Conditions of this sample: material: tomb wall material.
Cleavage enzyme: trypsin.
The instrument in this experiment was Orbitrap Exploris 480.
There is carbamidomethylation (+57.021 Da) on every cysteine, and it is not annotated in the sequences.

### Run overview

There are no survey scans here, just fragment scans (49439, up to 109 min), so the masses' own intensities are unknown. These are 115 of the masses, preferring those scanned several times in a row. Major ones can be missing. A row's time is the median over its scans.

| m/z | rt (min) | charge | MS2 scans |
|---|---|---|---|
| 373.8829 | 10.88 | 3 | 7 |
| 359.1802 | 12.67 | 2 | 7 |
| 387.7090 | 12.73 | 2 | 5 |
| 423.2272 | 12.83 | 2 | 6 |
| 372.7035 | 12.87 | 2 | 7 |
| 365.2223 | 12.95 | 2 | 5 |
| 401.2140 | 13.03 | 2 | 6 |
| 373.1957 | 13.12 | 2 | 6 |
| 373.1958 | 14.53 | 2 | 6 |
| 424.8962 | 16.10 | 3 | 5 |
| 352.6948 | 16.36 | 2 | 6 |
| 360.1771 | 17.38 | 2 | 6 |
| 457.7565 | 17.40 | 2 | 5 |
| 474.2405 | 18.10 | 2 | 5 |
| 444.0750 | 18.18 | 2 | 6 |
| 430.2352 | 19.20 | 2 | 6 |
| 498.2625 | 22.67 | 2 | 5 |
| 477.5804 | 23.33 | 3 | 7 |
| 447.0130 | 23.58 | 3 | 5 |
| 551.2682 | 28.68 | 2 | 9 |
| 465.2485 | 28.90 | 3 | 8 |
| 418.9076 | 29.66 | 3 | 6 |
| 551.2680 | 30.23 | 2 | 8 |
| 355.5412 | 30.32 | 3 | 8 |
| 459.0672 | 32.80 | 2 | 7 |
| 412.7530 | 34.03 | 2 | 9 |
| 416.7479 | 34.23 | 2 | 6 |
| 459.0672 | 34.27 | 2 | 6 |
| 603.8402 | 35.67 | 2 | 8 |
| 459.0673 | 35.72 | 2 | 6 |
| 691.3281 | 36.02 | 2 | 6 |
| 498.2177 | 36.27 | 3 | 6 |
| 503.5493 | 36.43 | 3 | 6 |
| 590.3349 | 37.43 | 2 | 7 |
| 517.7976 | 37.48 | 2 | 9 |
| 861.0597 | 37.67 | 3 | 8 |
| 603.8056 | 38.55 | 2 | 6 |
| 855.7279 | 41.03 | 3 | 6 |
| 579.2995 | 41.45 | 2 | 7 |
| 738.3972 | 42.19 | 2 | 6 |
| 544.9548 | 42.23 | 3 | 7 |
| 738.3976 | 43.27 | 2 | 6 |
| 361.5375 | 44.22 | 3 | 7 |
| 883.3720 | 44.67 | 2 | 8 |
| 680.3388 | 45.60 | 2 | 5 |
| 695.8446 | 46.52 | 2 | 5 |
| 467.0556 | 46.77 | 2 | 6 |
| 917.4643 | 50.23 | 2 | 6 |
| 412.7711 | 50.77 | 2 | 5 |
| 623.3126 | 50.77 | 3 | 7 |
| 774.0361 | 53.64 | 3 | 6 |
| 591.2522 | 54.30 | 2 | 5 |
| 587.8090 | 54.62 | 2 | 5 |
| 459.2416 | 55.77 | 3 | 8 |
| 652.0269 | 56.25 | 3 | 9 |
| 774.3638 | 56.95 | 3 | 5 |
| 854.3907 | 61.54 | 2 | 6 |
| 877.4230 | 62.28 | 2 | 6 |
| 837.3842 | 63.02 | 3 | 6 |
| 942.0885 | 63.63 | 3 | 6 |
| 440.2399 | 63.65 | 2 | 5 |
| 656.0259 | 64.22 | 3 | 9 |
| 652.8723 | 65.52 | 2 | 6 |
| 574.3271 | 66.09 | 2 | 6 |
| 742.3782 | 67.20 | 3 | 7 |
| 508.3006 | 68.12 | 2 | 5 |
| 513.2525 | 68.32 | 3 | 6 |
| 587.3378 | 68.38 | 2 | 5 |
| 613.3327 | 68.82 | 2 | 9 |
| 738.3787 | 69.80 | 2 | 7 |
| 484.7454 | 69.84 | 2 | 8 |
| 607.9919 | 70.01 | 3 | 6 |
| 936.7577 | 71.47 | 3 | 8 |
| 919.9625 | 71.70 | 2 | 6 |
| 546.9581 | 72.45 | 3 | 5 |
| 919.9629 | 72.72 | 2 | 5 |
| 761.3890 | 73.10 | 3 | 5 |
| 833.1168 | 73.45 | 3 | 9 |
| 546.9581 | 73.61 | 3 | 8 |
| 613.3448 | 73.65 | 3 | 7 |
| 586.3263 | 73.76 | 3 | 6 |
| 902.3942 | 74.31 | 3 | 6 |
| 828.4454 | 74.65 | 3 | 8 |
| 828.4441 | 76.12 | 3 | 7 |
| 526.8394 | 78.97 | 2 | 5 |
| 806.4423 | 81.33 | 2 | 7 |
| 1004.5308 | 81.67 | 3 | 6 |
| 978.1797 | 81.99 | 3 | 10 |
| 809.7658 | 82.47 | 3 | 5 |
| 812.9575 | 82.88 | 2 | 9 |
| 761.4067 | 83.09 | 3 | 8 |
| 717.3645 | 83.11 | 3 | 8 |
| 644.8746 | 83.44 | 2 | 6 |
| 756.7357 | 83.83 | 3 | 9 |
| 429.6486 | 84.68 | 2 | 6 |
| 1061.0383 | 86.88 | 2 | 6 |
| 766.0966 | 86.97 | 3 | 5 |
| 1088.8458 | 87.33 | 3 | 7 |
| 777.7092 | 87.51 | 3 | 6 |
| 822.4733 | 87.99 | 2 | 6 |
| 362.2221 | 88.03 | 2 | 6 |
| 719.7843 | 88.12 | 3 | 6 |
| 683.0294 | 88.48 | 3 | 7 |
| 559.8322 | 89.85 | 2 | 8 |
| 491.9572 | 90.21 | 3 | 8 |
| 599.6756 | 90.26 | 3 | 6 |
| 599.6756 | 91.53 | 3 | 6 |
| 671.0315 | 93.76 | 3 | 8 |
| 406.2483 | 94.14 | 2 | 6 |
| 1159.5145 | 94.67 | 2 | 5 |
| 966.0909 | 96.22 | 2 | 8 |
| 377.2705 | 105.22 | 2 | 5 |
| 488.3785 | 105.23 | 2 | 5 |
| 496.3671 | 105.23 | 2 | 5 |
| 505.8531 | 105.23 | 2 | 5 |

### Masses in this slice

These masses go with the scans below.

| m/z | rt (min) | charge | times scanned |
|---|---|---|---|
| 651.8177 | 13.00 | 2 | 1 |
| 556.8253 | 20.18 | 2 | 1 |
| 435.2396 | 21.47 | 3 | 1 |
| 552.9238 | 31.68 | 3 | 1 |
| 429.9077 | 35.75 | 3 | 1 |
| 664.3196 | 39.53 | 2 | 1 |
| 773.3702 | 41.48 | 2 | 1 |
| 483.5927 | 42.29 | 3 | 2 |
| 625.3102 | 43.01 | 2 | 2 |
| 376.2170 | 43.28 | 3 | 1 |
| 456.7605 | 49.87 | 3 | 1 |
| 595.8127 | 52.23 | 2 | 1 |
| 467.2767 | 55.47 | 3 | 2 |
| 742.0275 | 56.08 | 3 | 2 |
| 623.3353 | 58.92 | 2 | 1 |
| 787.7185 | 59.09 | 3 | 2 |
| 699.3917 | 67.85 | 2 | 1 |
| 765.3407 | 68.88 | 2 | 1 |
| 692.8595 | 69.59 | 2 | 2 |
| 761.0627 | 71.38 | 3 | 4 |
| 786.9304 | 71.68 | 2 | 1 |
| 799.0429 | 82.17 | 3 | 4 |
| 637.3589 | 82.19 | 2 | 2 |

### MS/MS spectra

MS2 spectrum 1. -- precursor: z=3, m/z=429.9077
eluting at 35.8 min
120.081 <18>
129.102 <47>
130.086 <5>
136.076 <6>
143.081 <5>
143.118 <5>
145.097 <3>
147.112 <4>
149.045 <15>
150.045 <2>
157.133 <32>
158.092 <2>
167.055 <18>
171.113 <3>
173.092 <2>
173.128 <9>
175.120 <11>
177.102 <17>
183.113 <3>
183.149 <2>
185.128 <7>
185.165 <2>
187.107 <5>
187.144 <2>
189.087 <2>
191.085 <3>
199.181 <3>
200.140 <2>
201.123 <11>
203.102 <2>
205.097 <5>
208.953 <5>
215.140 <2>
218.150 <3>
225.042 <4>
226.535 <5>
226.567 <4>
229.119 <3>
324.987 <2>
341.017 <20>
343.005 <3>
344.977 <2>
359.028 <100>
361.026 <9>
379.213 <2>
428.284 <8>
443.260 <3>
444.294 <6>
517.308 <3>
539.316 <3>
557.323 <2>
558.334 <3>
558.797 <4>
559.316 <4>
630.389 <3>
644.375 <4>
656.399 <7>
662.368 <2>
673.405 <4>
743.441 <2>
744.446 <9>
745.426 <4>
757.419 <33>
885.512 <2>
Identified fragments:
- y7, 757.419
- a2, 157.133
- y1, 175.120
- b2, 185.128
- y4, 444.294
- y5, 559.316
- y8(2+), 443.260
- y7(2+), 379.213
- y8, 885.512
- y1-NH3, 158.092
Top hit: AISMKPTDGLVR, probability 99%

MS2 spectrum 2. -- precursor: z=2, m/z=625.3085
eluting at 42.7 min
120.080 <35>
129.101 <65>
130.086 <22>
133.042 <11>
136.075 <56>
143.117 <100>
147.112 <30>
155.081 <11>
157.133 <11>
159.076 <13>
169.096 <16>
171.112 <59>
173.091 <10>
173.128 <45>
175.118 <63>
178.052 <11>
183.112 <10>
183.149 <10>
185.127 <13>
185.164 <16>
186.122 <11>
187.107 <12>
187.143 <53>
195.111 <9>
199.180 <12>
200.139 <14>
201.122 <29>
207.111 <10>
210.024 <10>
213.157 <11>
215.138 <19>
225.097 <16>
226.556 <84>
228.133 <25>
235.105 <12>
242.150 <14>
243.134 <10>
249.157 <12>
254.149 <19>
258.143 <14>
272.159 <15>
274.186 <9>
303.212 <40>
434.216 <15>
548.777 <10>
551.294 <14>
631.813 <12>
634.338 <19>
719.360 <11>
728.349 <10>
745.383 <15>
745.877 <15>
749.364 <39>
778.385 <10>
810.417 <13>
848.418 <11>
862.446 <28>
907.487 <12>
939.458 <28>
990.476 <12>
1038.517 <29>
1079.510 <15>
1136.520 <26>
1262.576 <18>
Identified fragments:
- a2, 143.117
- y1-H2O, 129.101
- b2, 171.112
- y7, 749.364
- y1, 147.112
- y8, 862.446
- y11, 1136.520
- b3, 228.133
- y1-NH3, 130.086
- y6, 634.338
- LSA-H2O internal, 254.149
- LSA internal, 272.159
- y2-H2O, 258.143
- a3, 200.139
- immonium C(cam), 133.042
Top hit: LGGCLDSLSAEK, probability 99%

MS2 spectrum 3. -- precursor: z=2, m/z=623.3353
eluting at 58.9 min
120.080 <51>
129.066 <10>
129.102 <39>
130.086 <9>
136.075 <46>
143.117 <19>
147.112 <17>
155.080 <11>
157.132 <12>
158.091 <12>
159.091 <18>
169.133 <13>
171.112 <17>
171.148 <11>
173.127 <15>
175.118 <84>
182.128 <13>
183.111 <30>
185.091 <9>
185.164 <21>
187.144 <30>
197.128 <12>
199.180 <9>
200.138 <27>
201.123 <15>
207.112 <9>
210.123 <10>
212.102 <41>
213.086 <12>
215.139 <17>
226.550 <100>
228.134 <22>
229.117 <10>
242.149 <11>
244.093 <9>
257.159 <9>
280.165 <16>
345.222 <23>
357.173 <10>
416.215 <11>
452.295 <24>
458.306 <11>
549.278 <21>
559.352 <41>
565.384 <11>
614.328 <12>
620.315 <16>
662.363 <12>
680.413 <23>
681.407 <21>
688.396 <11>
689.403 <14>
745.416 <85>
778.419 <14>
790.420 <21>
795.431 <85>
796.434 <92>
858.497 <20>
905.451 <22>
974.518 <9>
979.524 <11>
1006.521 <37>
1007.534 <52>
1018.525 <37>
Identified fragments:
- y1, 175.118
- y8, 1018.525
- a2, 200.138
- y7, 905.451
- b2, 228.134
- y4, 549.278
- y6, 790.420
- y1-NH3, 158.091
- y5, 662.363
- parent-H2O(2+), 614.328
- b2-H2O, 210.123
Top hit: QVLDQLTLCR, probability 99%
Likely co-fragmented peptide: RPVVIDDPNLGETIAVR, charge 3, m/z 622.02; its peaks: y3 345.222, b4 452.295, y4 458.306, y5 559.352, y6 688.396, y7 745.416, b7 795.431, y8 858.497, b9 1006.521

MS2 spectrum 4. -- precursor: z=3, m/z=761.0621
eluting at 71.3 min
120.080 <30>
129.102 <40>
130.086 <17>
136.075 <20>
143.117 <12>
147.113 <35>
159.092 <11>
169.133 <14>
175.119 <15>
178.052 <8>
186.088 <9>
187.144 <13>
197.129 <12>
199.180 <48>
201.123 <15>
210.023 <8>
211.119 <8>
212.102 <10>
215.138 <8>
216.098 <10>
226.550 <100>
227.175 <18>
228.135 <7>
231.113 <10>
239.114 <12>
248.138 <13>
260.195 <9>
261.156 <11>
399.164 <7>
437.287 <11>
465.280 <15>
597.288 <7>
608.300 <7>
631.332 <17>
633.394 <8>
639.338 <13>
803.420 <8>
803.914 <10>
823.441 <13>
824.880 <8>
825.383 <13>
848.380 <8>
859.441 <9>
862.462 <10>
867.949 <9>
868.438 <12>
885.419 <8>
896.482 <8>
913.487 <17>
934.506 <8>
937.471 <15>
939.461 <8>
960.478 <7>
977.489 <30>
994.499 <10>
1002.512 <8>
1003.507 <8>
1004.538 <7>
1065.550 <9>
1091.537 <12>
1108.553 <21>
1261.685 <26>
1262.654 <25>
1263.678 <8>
Identified fragments:
- y1-H2O, 129.102
- y1, 147.113
- immonium F, 120.080
- y11, 1261.685
- y1-NH3, 130.086
- y11(2+), 631.332
- y8, 937.471
- a2, 248.138
- y2, 261.156
- y15(2+) 13C, 803.914
- y16-NH3(2+), 859.441
- y9, 1065.550
- y16(2+), 867.949
- y19(2+), 1003.507
- b19-NH3(2+), 1002.512
- y15(2+), 803.420
- y5, 608.300
Top hit: QFTGIEGSTVPVKDTIEAFNK, probability 90%

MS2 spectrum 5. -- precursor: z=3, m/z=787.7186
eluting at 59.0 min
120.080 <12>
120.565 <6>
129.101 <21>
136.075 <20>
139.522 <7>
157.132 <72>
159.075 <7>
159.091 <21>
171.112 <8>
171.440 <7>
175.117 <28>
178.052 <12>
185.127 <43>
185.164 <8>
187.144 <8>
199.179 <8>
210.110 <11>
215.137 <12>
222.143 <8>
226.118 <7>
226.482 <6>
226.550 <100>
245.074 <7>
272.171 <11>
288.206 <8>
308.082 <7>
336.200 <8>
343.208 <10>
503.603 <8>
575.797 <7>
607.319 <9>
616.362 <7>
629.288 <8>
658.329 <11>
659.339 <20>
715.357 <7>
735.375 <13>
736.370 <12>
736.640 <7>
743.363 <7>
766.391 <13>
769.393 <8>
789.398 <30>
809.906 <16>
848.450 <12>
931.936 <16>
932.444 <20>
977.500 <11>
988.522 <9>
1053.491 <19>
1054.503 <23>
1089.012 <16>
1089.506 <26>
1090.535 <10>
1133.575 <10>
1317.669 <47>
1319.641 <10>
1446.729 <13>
Identified fragments:
- a2, 157.132
- y11, 1317.669
- b2, 185.127
- y1, 175.117
- y19(2+) 13C, 1089.506
- immonium W, 159.091
- y16(2+) 13C, 932.444
- y11(2+), 659.339
- immonium Y, 136.075
- y18(2+), 1053.491
- y19(2+), 1089.012
- y16(2+), 931.936
- y14(2+), 809.906
- y6, 735.375
- y12, 1446.729
- y7, 848.450
- y8, 977.500
- y3, 343.208
- y5, 607.319
- y12-NH3(2+), 715.357
- DE internal, 245.074
Top hit: ALAGWDETAEPDKEIQYTPAR, probability 99%

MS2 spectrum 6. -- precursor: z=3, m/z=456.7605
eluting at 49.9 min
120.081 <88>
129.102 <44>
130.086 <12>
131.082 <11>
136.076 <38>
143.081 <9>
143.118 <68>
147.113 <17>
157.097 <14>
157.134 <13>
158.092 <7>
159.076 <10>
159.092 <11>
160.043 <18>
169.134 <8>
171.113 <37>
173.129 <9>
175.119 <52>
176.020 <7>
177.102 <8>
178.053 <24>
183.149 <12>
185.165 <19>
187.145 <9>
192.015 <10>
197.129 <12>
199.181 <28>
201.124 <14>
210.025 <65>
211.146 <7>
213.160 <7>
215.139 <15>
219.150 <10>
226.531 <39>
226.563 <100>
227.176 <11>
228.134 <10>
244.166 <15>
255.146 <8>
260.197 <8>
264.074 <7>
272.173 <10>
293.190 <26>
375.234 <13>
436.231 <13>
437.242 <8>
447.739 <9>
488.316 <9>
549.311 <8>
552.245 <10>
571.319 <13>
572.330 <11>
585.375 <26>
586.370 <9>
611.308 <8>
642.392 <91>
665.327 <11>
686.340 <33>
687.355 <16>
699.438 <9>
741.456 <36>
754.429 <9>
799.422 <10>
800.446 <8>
Identified fragments: -
Top hit: no reliable match

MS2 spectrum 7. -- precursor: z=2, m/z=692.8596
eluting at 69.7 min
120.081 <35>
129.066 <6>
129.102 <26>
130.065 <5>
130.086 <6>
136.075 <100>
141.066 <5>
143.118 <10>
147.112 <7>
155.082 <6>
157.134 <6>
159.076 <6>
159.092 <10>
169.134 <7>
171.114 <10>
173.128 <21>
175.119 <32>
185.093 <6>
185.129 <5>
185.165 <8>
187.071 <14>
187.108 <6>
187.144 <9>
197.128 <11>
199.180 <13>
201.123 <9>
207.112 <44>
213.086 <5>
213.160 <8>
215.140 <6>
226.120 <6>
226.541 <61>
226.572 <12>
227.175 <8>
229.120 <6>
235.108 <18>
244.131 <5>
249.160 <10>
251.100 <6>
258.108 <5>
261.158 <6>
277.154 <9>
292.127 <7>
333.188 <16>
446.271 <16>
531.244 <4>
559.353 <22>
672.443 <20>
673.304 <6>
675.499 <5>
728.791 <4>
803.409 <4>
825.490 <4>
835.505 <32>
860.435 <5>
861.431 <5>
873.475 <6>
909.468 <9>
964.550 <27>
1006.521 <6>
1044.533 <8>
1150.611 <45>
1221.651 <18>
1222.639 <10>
Identified fragments:
- immonium Y, 136.075
- y10, 1150.611
- a2, 207.112
- y7, 835.505
- y1, 175.119
- y8, 964.550
- y5, 559.353
- LS-CO internal, 173.128
- y6, 672.443
- y11, 1221.651
- b2, 235.108
- y3, 333.188
- y4, 446.271
- GE internal, 187.071
- LI-CO internal, 199.180
- YL-CO internal, 249.160
- YL internal, 277.154
- LS internal, 201.123
- LI internal, 227.175
- b3, 292.127
- SA internal, 159.076
- AG internal, 129.066
- AGE internal, 258.108
- SA-H2O internal, 141.066
Top hit: YAGEEYLILSAR, probability 99%

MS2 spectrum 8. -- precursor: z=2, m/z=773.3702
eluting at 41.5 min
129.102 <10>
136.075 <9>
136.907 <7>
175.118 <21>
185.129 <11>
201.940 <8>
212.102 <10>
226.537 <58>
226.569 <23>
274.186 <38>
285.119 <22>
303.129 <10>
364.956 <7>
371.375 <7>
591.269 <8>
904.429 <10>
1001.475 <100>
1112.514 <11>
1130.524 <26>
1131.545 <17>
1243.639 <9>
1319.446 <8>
Identified fragments:
- y9, 1001.475
- y2, 274.186
- y10, 1130.524
- b4-H2O, 285.119
- y1, 175.118
- y10-H2O, 1112.514
- AL internal, 185.129
- b4, 303.129
- y8, 904.429
- PN internal, 212.102
Top hit: SGSALEPNCAVADVR, probability 90%

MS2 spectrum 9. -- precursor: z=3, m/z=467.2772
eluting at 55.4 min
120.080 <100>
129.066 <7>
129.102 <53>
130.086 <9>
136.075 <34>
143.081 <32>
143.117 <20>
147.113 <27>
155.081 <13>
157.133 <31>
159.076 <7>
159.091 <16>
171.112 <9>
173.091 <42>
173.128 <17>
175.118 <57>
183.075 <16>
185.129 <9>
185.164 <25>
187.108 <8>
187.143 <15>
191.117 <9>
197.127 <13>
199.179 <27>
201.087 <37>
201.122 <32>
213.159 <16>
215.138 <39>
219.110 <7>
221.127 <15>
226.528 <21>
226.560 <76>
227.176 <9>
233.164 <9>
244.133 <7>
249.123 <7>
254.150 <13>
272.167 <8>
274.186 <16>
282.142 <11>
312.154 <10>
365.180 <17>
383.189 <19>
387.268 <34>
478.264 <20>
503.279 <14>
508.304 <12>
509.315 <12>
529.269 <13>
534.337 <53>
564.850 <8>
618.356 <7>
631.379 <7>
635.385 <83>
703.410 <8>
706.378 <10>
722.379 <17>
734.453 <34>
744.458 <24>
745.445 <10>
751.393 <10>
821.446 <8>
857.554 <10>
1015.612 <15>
Identified fragments:
- y1-H2O, 129.102
- b2, 143.081
- y1, 147.113
- y6, 744.458
- y9, 1015.612
- y4, 503.279
- y9(2+), 508.304
- y7, 857.554
- y1-NH3, 130.086
- y10(2+), 564.850
- y5, 631.379
- b12-H2O(2+), 618.356
Top hit: AAEISAILKDQIK, probability 90%

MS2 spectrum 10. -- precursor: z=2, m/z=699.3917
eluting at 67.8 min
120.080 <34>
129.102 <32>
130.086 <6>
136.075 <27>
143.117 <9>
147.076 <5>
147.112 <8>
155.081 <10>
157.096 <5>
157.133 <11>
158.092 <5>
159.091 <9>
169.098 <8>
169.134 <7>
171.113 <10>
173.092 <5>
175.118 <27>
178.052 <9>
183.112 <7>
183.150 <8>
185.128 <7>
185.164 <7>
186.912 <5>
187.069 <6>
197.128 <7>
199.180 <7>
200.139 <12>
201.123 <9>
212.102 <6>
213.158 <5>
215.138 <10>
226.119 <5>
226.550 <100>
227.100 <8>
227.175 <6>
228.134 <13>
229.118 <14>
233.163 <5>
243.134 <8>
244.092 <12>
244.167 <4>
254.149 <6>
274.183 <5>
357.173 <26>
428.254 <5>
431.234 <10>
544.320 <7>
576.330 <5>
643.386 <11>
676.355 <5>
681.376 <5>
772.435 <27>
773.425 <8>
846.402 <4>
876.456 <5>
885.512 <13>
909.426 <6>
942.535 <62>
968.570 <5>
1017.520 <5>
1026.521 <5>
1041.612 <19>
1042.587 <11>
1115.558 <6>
Identified fragments:
- y9, 942.535
- y1, 175.118
- y7, 772.435
- b3, 357.173
- y10, 1041.612
- b2, 229.118
- y8, 885.512
- y6, 643.386
- y4, 431.234
- a2, 201.123
- y5, 544.320
- y1-NH3, 158.092
- y11-H2O(2+), 576.330
Top hit: LDQVGLEVLGQAR, probability 99%

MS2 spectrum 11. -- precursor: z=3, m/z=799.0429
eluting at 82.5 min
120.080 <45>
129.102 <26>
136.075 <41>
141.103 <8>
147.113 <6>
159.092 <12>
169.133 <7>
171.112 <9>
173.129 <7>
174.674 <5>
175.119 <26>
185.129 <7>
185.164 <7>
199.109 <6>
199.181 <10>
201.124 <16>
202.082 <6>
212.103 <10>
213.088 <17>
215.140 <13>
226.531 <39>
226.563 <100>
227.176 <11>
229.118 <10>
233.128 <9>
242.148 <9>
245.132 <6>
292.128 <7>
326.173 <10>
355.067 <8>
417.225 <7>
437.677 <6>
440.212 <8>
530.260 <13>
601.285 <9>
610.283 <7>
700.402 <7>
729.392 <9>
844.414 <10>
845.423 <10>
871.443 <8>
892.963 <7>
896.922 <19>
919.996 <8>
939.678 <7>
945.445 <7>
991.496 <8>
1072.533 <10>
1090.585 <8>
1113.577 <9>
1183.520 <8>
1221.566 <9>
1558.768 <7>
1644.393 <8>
Identified fragments:
- immonium F, 120.080
- immonium Y, 136.075
- y1, 175.119
- y15(2+), 896.922
- y4, 530.260
- y7 13C, 845.423
- PDL internal, 326.173
- y7, 844.414
- y9, 1072.533
- y6, 729.392
- y5, 601.285
- a2, 233.128
- PDLN internal, 440.212
- y16-NH3(2+), 945.445
Top hit: YPDLNPEFAFEDIDKAPEER, probability 90%

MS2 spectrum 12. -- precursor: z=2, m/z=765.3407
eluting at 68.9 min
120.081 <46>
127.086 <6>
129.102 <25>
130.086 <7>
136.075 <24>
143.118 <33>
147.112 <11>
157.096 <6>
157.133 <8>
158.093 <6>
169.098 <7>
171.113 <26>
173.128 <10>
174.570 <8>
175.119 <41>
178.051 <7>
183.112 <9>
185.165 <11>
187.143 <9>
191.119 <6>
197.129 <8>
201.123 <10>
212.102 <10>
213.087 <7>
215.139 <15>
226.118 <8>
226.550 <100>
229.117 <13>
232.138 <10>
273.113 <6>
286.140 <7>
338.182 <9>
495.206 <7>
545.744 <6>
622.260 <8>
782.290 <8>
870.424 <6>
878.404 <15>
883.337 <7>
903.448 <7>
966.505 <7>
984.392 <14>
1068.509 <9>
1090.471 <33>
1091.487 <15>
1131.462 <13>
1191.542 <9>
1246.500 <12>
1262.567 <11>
Identified fragments:
- immonium F, 120.081
- y1, 175.119
- a2, 143.118
- b2, 171.113
- y8, 984.392
- y9, 1131.462
- y2, 232.138
- y6, 782.290
- y5, 622.260
- y7, 883.337
- y1-NH3, 158.093
Top hit: GILDFTTCTECGR, probability 99%

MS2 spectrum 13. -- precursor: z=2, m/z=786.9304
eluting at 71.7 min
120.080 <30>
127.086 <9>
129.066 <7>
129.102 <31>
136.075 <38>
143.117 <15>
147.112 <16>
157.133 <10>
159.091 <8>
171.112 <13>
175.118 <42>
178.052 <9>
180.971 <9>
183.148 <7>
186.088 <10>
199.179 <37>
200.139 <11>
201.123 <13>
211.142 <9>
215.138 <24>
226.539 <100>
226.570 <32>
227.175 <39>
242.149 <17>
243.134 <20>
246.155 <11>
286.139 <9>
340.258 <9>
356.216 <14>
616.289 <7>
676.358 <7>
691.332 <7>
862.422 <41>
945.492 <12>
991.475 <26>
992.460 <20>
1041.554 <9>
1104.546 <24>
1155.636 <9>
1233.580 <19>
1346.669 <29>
Identified fragments:
- y1, 175.118
- y8, 862.422
- b2, 227.175
- a2, 199.179
- y12, 1346.669
- y9, 991.475
- y10, 1104.546
- y11, 1233.580
- ILE internal, 356.216
- y2, 246.155
- b3, 340.258
- y6, 676.358
Top hit: LILEIEGETVTEAR, probability 98%

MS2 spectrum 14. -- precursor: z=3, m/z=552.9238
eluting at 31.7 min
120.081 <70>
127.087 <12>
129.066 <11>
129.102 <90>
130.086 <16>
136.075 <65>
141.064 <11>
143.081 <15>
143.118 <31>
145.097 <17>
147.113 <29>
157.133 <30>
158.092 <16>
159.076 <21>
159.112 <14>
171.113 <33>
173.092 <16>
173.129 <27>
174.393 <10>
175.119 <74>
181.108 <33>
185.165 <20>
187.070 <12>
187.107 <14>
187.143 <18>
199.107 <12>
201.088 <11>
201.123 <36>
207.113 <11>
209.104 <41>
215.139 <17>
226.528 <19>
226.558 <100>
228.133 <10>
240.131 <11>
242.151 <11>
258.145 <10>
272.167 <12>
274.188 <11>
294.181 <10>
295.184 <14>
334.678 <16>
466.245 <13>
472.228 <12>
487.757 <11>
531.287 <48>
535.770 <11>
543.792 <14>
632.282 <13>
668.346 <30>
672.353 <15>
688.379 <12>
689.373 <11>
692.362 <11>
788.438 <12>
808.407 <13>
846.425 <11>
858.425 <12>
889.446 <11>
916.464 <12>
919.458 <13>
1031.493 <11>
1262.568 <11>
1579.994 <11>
Identified fragments:
- y1, 175.119
- immonium F, 120.081
- y5, 531.287
- b2, 209.104
- a2, 181.108
- y6, 668.346
- y6(2+), 334.678
- y1-NH3, 158.092
- b5, 466.245
- y8, 916.464
- y9, 1031.493
- y11, 1262.568
- ASV internal, 258.145
- GLG internal, 228.133
Top hit: HASVACDFTHGLGER, probability 99%

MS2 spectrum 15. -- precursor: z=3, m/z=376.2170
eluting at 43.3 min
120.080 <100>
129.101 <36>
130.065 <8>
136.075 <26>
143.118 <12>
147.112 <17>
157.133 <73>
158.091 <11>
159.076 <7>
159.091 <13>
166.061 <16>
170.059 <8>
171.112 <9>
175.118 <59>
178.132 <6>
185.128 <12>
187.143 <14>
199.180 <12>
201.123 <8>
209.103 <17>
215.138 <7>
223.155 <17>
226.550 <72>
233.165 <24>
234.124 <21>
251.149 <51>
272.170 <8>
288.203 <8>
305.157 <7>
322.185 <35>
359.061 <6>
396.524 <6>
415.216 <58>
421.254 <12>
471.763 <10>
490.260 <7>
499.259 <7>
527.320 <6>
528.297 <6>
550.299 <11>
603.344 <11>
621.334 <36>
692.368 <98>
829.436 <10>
Identified fragments:
- immonium F, 120.080
- y6, 692.368
- a2, 157.133
- y1, 175.118
- y7(2+), 415.216
- LH internal, 251.149
- y5, 621.334
- y2, 322.185
- HA internal, 209.103
- LH-CO internal, 223.155
- y3, 421.254
- b2, 185.128
- y4, 550.299
- y1-NH3, 158.091
- y7, 829.436
- y8(2+), 471.763
- y2-NH3, 305.157
- y9(2+), 528.297
Top hit: ALLHAAEVFR, probability 99%

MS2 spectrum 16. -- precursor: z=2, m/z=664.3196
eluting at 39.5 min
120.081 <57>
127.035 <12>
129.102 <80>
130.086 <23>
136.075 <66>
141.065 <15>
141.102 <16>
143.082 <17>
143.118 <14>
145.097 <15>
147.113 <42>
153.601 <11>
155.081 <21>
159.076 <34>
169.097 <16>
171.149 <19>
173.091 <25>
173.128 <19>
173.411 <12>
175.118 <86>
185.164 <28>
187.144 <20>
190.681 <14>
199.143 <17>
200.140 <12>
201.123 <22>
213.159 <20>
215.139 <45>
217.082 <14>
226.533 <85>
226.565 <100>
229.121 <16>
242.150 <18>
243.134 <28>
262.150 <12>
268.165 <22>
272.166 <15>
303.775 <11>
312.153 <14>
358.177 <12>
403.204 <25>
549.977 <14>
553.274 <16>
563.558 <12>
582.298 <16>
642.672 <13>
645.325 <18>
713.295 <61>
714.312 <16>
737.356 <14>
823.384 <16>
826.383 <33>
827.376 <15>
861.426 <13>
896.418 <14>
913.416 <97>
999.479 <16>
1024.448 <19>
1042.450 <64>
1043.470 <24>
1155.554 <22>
Identified fragments:
- y7, 913.416
- y1, 175.118
- immonium Y, 136.075
- y8, 1042.450
- y5, 713.295
- y6, 826.383
- b2, 173.091
- b3-H2O, 268.165
- y9, 1155.554
- b2-H2O, 155.081
- y8-H2O, 1024.448
- y4, 553.274
- a2, 145.097
- y2, 262.150
Top hit: ATLESICYQSR, probability 99%

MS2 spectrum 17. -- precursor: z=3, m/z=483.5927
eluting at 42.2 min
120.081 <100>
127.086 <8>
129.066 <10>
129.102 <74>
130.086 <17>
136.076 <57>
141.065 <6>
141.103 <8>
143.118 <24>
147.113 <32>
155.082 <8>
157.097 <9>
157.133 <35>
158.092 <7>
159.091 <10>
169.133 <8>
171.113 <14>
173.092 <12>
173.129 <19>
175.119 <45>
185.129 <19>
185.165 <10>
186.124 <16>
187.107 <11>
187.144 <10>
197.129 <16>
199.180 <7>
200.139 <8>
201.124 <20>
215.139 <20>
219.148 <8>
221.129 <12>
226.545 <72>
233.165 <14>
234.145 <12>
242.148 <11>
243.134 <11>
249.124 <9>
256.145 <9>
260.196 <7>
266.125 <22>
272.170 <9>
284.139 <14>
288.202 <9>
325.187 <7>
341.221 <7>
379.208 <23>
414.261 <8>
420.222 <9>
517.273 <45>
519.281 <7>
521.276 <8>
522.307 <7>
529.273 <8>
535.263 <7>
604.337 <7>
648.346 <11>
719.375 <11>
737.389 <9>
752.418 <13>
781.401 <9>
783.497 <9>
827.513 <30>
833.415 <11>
Identified fragments:
- y1-H2O, 129.102
- y4, 517.273
- y1, 147.113
- b4, 379.208
- b3, 266.125
- y1-NH3, 130.086
- y2, 234.145
- b9, 833.415
- b8, 719.375
- b7, 648.346
- b2, 129.066
- immonium W, 159.091
- y3, 420.222
Top hit: AGHIPTAANVPWSK, probability 99%

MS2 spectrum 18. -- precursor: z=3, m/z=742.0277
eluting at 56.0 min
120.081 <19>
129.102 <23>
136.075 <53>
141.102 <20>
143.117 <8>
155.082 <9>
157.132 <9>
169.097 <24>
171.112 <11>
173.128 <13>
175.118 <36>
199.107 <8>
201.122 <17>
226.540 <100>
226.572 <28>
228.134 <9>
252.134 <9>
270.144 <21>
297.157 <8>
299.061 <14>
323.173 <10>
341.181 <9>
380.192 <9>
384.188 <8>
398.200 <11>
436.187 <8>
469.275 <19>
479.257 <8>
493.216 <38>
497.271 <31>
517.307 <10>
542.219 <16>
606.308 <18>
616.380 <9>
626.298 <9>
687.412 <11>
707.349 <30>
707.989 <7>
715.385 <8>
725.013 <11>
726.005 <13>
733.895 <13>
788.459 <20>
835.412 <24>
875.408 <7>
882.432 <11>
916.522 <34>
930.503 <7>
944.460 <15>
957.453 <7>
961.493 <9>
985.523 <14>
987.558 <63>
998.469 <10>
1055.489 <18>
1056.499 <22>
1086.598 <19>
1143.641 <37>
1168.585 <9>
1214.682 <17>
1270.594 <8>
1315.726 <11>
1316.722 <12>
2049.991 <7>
Identified fragments:
- immonium Y, 136.075
- y4, 493.216
- y1, 175.118
- b6-H2O, 497.271
- y6, 707.349
- y7, 835.412
- b12, 1056.499
- y9, 1055.489
- y5, 606.308
- b2, 201.122
- PANSGD internal, 542.219
- a2, 173.128
- y8, 998.469
- y10, 1168.585
- b5-H2O, 384.188
- b4-H2O, 297.157
- b21, 2049.991
Top hit: VTGGSIPANSGDLGYQTIGCTR, probability 90%

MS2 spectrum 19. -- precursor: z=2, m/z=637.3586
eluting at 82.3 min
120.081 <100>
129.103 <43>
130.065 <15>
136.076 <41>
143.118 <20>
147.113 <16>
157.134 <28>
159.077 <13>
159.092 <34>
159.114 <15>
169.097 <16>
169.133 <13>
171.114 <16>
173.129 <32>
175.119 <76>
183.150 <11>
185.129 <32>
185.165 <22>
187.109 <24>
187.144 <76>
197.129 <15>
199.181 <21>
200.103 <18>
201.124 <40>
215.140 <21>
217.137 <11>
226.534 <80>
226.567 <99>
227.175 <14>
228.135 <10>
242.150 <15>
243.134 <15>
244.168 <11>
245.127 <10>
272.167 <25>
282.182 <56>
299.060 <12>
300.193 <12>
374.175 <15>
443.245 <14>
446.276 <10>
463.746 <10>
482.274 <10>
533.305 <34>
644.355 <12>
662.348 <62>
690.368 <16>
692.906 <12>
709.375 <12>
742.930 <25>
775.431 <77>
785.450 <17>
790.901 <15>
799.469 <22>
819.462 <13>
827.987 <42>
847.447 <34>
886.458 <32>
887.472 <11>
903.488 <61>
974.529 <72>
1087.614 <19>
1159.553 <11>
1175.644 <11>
Identified fragments:
- y7, 775.431
- y1, 175.119
- y9, 974.529
- y6, 662.348
- y8, 903.488
- b3-H2O, 282.182
- y5, 533.305
- y8-NH3, 886.458
- b2, 187.109
- y10, 1087.614
- b2-H2O, 169.097
- a2, 159.114
- y8-H2O(2+), 443.245
- b3, 300.193
- y4, 446.276
- y2-NH3, 245.127
Top hit: VSLAQLESALSR, probability 99%

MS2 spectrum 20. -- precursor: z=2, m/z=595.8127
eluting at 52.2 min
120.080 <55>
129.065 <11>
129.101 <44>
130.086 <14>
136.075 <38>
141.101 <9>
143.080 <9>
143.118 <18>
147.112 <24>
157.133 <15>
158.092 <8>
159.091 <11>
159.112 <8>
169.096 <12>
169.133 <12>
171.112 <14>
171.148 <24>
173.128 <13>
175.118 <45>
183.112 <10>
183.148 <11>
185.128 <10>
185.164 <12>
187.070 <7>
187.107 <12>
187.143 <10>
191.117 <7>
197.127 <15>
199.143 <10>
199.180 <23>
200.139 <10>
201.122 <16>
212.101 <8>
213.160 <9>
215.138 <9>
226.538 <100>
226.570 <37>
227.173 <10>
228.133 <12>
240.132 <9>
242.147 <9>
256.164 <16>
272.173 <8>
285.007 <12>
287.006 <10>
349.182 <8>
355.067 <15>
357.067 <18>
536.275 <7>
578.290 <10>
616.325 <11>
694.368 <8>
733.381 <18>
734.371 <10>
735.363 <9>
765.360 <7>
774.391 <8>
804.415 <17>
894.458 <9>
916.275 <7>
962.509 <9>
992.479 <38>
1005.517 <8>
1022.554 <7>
Identified fragments:
- y1, 175.118
- y10, 992.479
- a2, 171.148
- y7, 733.381
- y8, 804.415
- b3, 256.164
- b2, 199.143
- y1-NH3, 158.092
- y3, 349.182
Top hit: VVGMAGVLDSSR, probability 99%

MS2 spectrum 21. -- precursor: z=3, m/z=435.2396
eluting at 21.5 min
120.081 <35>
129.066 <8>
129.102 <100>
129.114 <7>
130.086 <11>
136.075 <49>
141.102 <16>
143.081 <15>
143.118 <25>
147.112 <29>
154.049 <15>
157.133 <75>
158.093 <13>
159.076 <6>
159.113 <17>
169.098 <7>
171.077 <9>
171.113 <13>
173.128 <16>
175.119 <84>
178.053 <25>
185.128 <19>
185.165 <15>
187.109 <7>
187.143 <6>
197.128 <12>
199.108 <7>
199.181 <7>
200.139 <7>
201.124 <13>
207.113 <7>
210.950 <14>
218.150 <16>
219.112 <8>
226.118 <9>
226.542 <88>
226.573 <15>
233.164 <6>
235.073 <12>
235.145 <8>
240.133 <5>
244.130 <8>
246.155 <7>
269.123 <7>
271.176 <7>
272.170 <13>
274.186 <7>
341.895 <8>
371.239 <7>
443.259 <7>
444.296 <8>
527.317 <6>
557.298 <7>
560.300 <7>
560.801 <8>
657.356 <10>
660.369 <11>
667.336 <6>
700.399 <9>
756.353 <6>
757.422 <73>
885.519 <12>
Compared with scan 1, this peptide measures about 16.00 Da heavier. The peaks in common include scan 1's b2, y1, y4, y7, y8 and y8(2+).
Identified fragments:
- y1, 175.119
- a2, 157.133
- y7, 757.422
- b2, 185.128
- y1-NH3, 158.093
- y8, 885.519
- y6, 660.369
- y4, 444.296
- y10(2+) 13C, 560.801
- y8(2+), 443.259
- y2, 274.186
- y10(2+), 560.300
- immonium R, 129.114
Top hit: AISM[Oxidation]KPTDGLVR, probability 99%

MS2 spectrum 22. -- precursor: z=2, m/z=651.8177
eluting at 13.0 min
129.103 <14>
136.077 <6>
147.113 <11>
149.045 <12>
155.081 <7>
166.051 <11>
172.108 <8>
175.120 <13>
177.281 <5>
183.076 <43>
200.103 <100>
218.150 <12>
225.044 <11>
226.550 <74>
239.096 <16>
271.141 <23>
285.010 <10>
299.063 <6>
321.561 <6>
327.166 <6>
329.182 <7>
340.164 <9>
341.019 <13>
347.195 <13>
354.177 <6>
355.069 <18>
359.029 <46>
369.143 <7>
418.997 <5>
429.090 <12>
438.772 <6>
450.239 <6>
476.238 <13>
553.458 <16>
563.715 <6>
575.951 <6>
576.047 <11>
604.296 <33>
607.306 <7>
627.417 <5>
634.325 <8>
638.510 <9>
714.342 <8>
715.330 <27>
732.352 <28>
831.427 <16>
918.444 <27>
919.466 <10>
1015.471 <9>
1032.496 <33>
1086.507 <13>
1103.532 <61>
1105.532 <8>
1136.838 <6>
Identified fragments:
- b2, 200.103
- y11, 1103.532
- b2-NH3, 183.076
- y10, 1032.496
- y6, 604.296
- y7, 732.352
- y9, 918.444
- y7-NH3, 715.330
- b3, 271.141
- y8, 831.427
- y1-H2O, 129.103
- y3, 347.195
- y4, 476.238
- y11-NH3, 1086.507
- y2, 218.150
- y1, 147.113
- y10-NH3, 1015.471
- y7-H2O, 714.342
- a2, 172.108
- y12-H2O(2+), 607.306
- y3-H2O, 329.182
Top hit: AQANSVQGAEEAK, probability 99%

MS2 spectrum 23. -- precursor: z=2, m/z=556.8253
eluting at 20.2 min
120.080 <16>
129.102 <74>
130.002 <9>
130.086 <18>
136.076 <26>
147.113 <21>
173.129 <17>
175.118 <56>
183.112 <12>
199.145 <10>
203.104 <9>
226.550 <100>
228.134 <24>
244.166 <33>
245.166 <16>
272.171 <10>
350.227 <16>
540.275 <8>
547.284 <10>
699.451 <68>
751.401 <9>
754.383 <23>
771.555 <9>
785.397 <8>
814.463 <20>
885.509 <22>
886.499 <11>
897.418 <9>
Identified fragments: -
Top hit: not identified

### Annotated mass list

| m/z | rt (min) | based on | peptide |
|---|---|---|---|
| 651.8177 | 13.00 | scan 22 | AQANSVQGAEEAK |
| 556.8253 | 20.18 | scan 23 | not assigned |
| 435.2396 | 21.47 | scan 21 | AISM[Oxidation]KPTDGLVR |
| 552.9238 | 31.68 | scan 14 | HASVACDFTHGLGER |
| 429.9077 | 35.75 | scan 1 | AISMKPTDGLVR |
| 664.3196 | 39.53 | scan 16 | ATLESICYQSR |
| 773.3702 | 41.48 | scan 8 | SGSALEPNCAVADVR |
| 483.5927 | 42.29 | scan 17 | AGHIPTAANVPWSK |
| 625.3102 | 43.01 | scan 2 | LGGCLDSLSAEK |
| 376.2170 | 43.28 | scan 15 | ALLHAAEVFR |
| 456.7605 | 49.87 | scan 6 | not assigned |
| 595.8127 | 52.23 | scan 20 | VVGMAGVLDSSR |
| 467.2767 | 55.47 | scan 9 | AAEISAILKDQIK |
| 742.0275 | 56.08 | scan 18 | VTGGSIPANSGDLGYQTIGCTR |
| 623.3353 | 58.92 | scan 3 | QVLDQLTLCR |
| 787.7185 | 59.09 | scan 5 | ALAGWDETAEPDKEIQYTPAR |
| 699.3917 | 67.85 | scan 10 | LDQVGLEVLGQAR |
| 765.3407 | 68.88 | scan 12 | GILDFTTCTECGR |
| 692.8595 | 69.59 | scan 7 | YAGEEYLILSAR |
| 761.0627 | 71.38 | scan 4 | QFTGIEGSTVPVKDTIEAFNK |
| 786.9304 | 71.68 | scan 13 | LILEIEGETVTEAR |
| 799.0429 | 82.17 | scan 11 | YPDLNPEFAFEDIDKAPEER |
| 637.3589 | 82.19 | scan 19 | VSLAQLESALSR |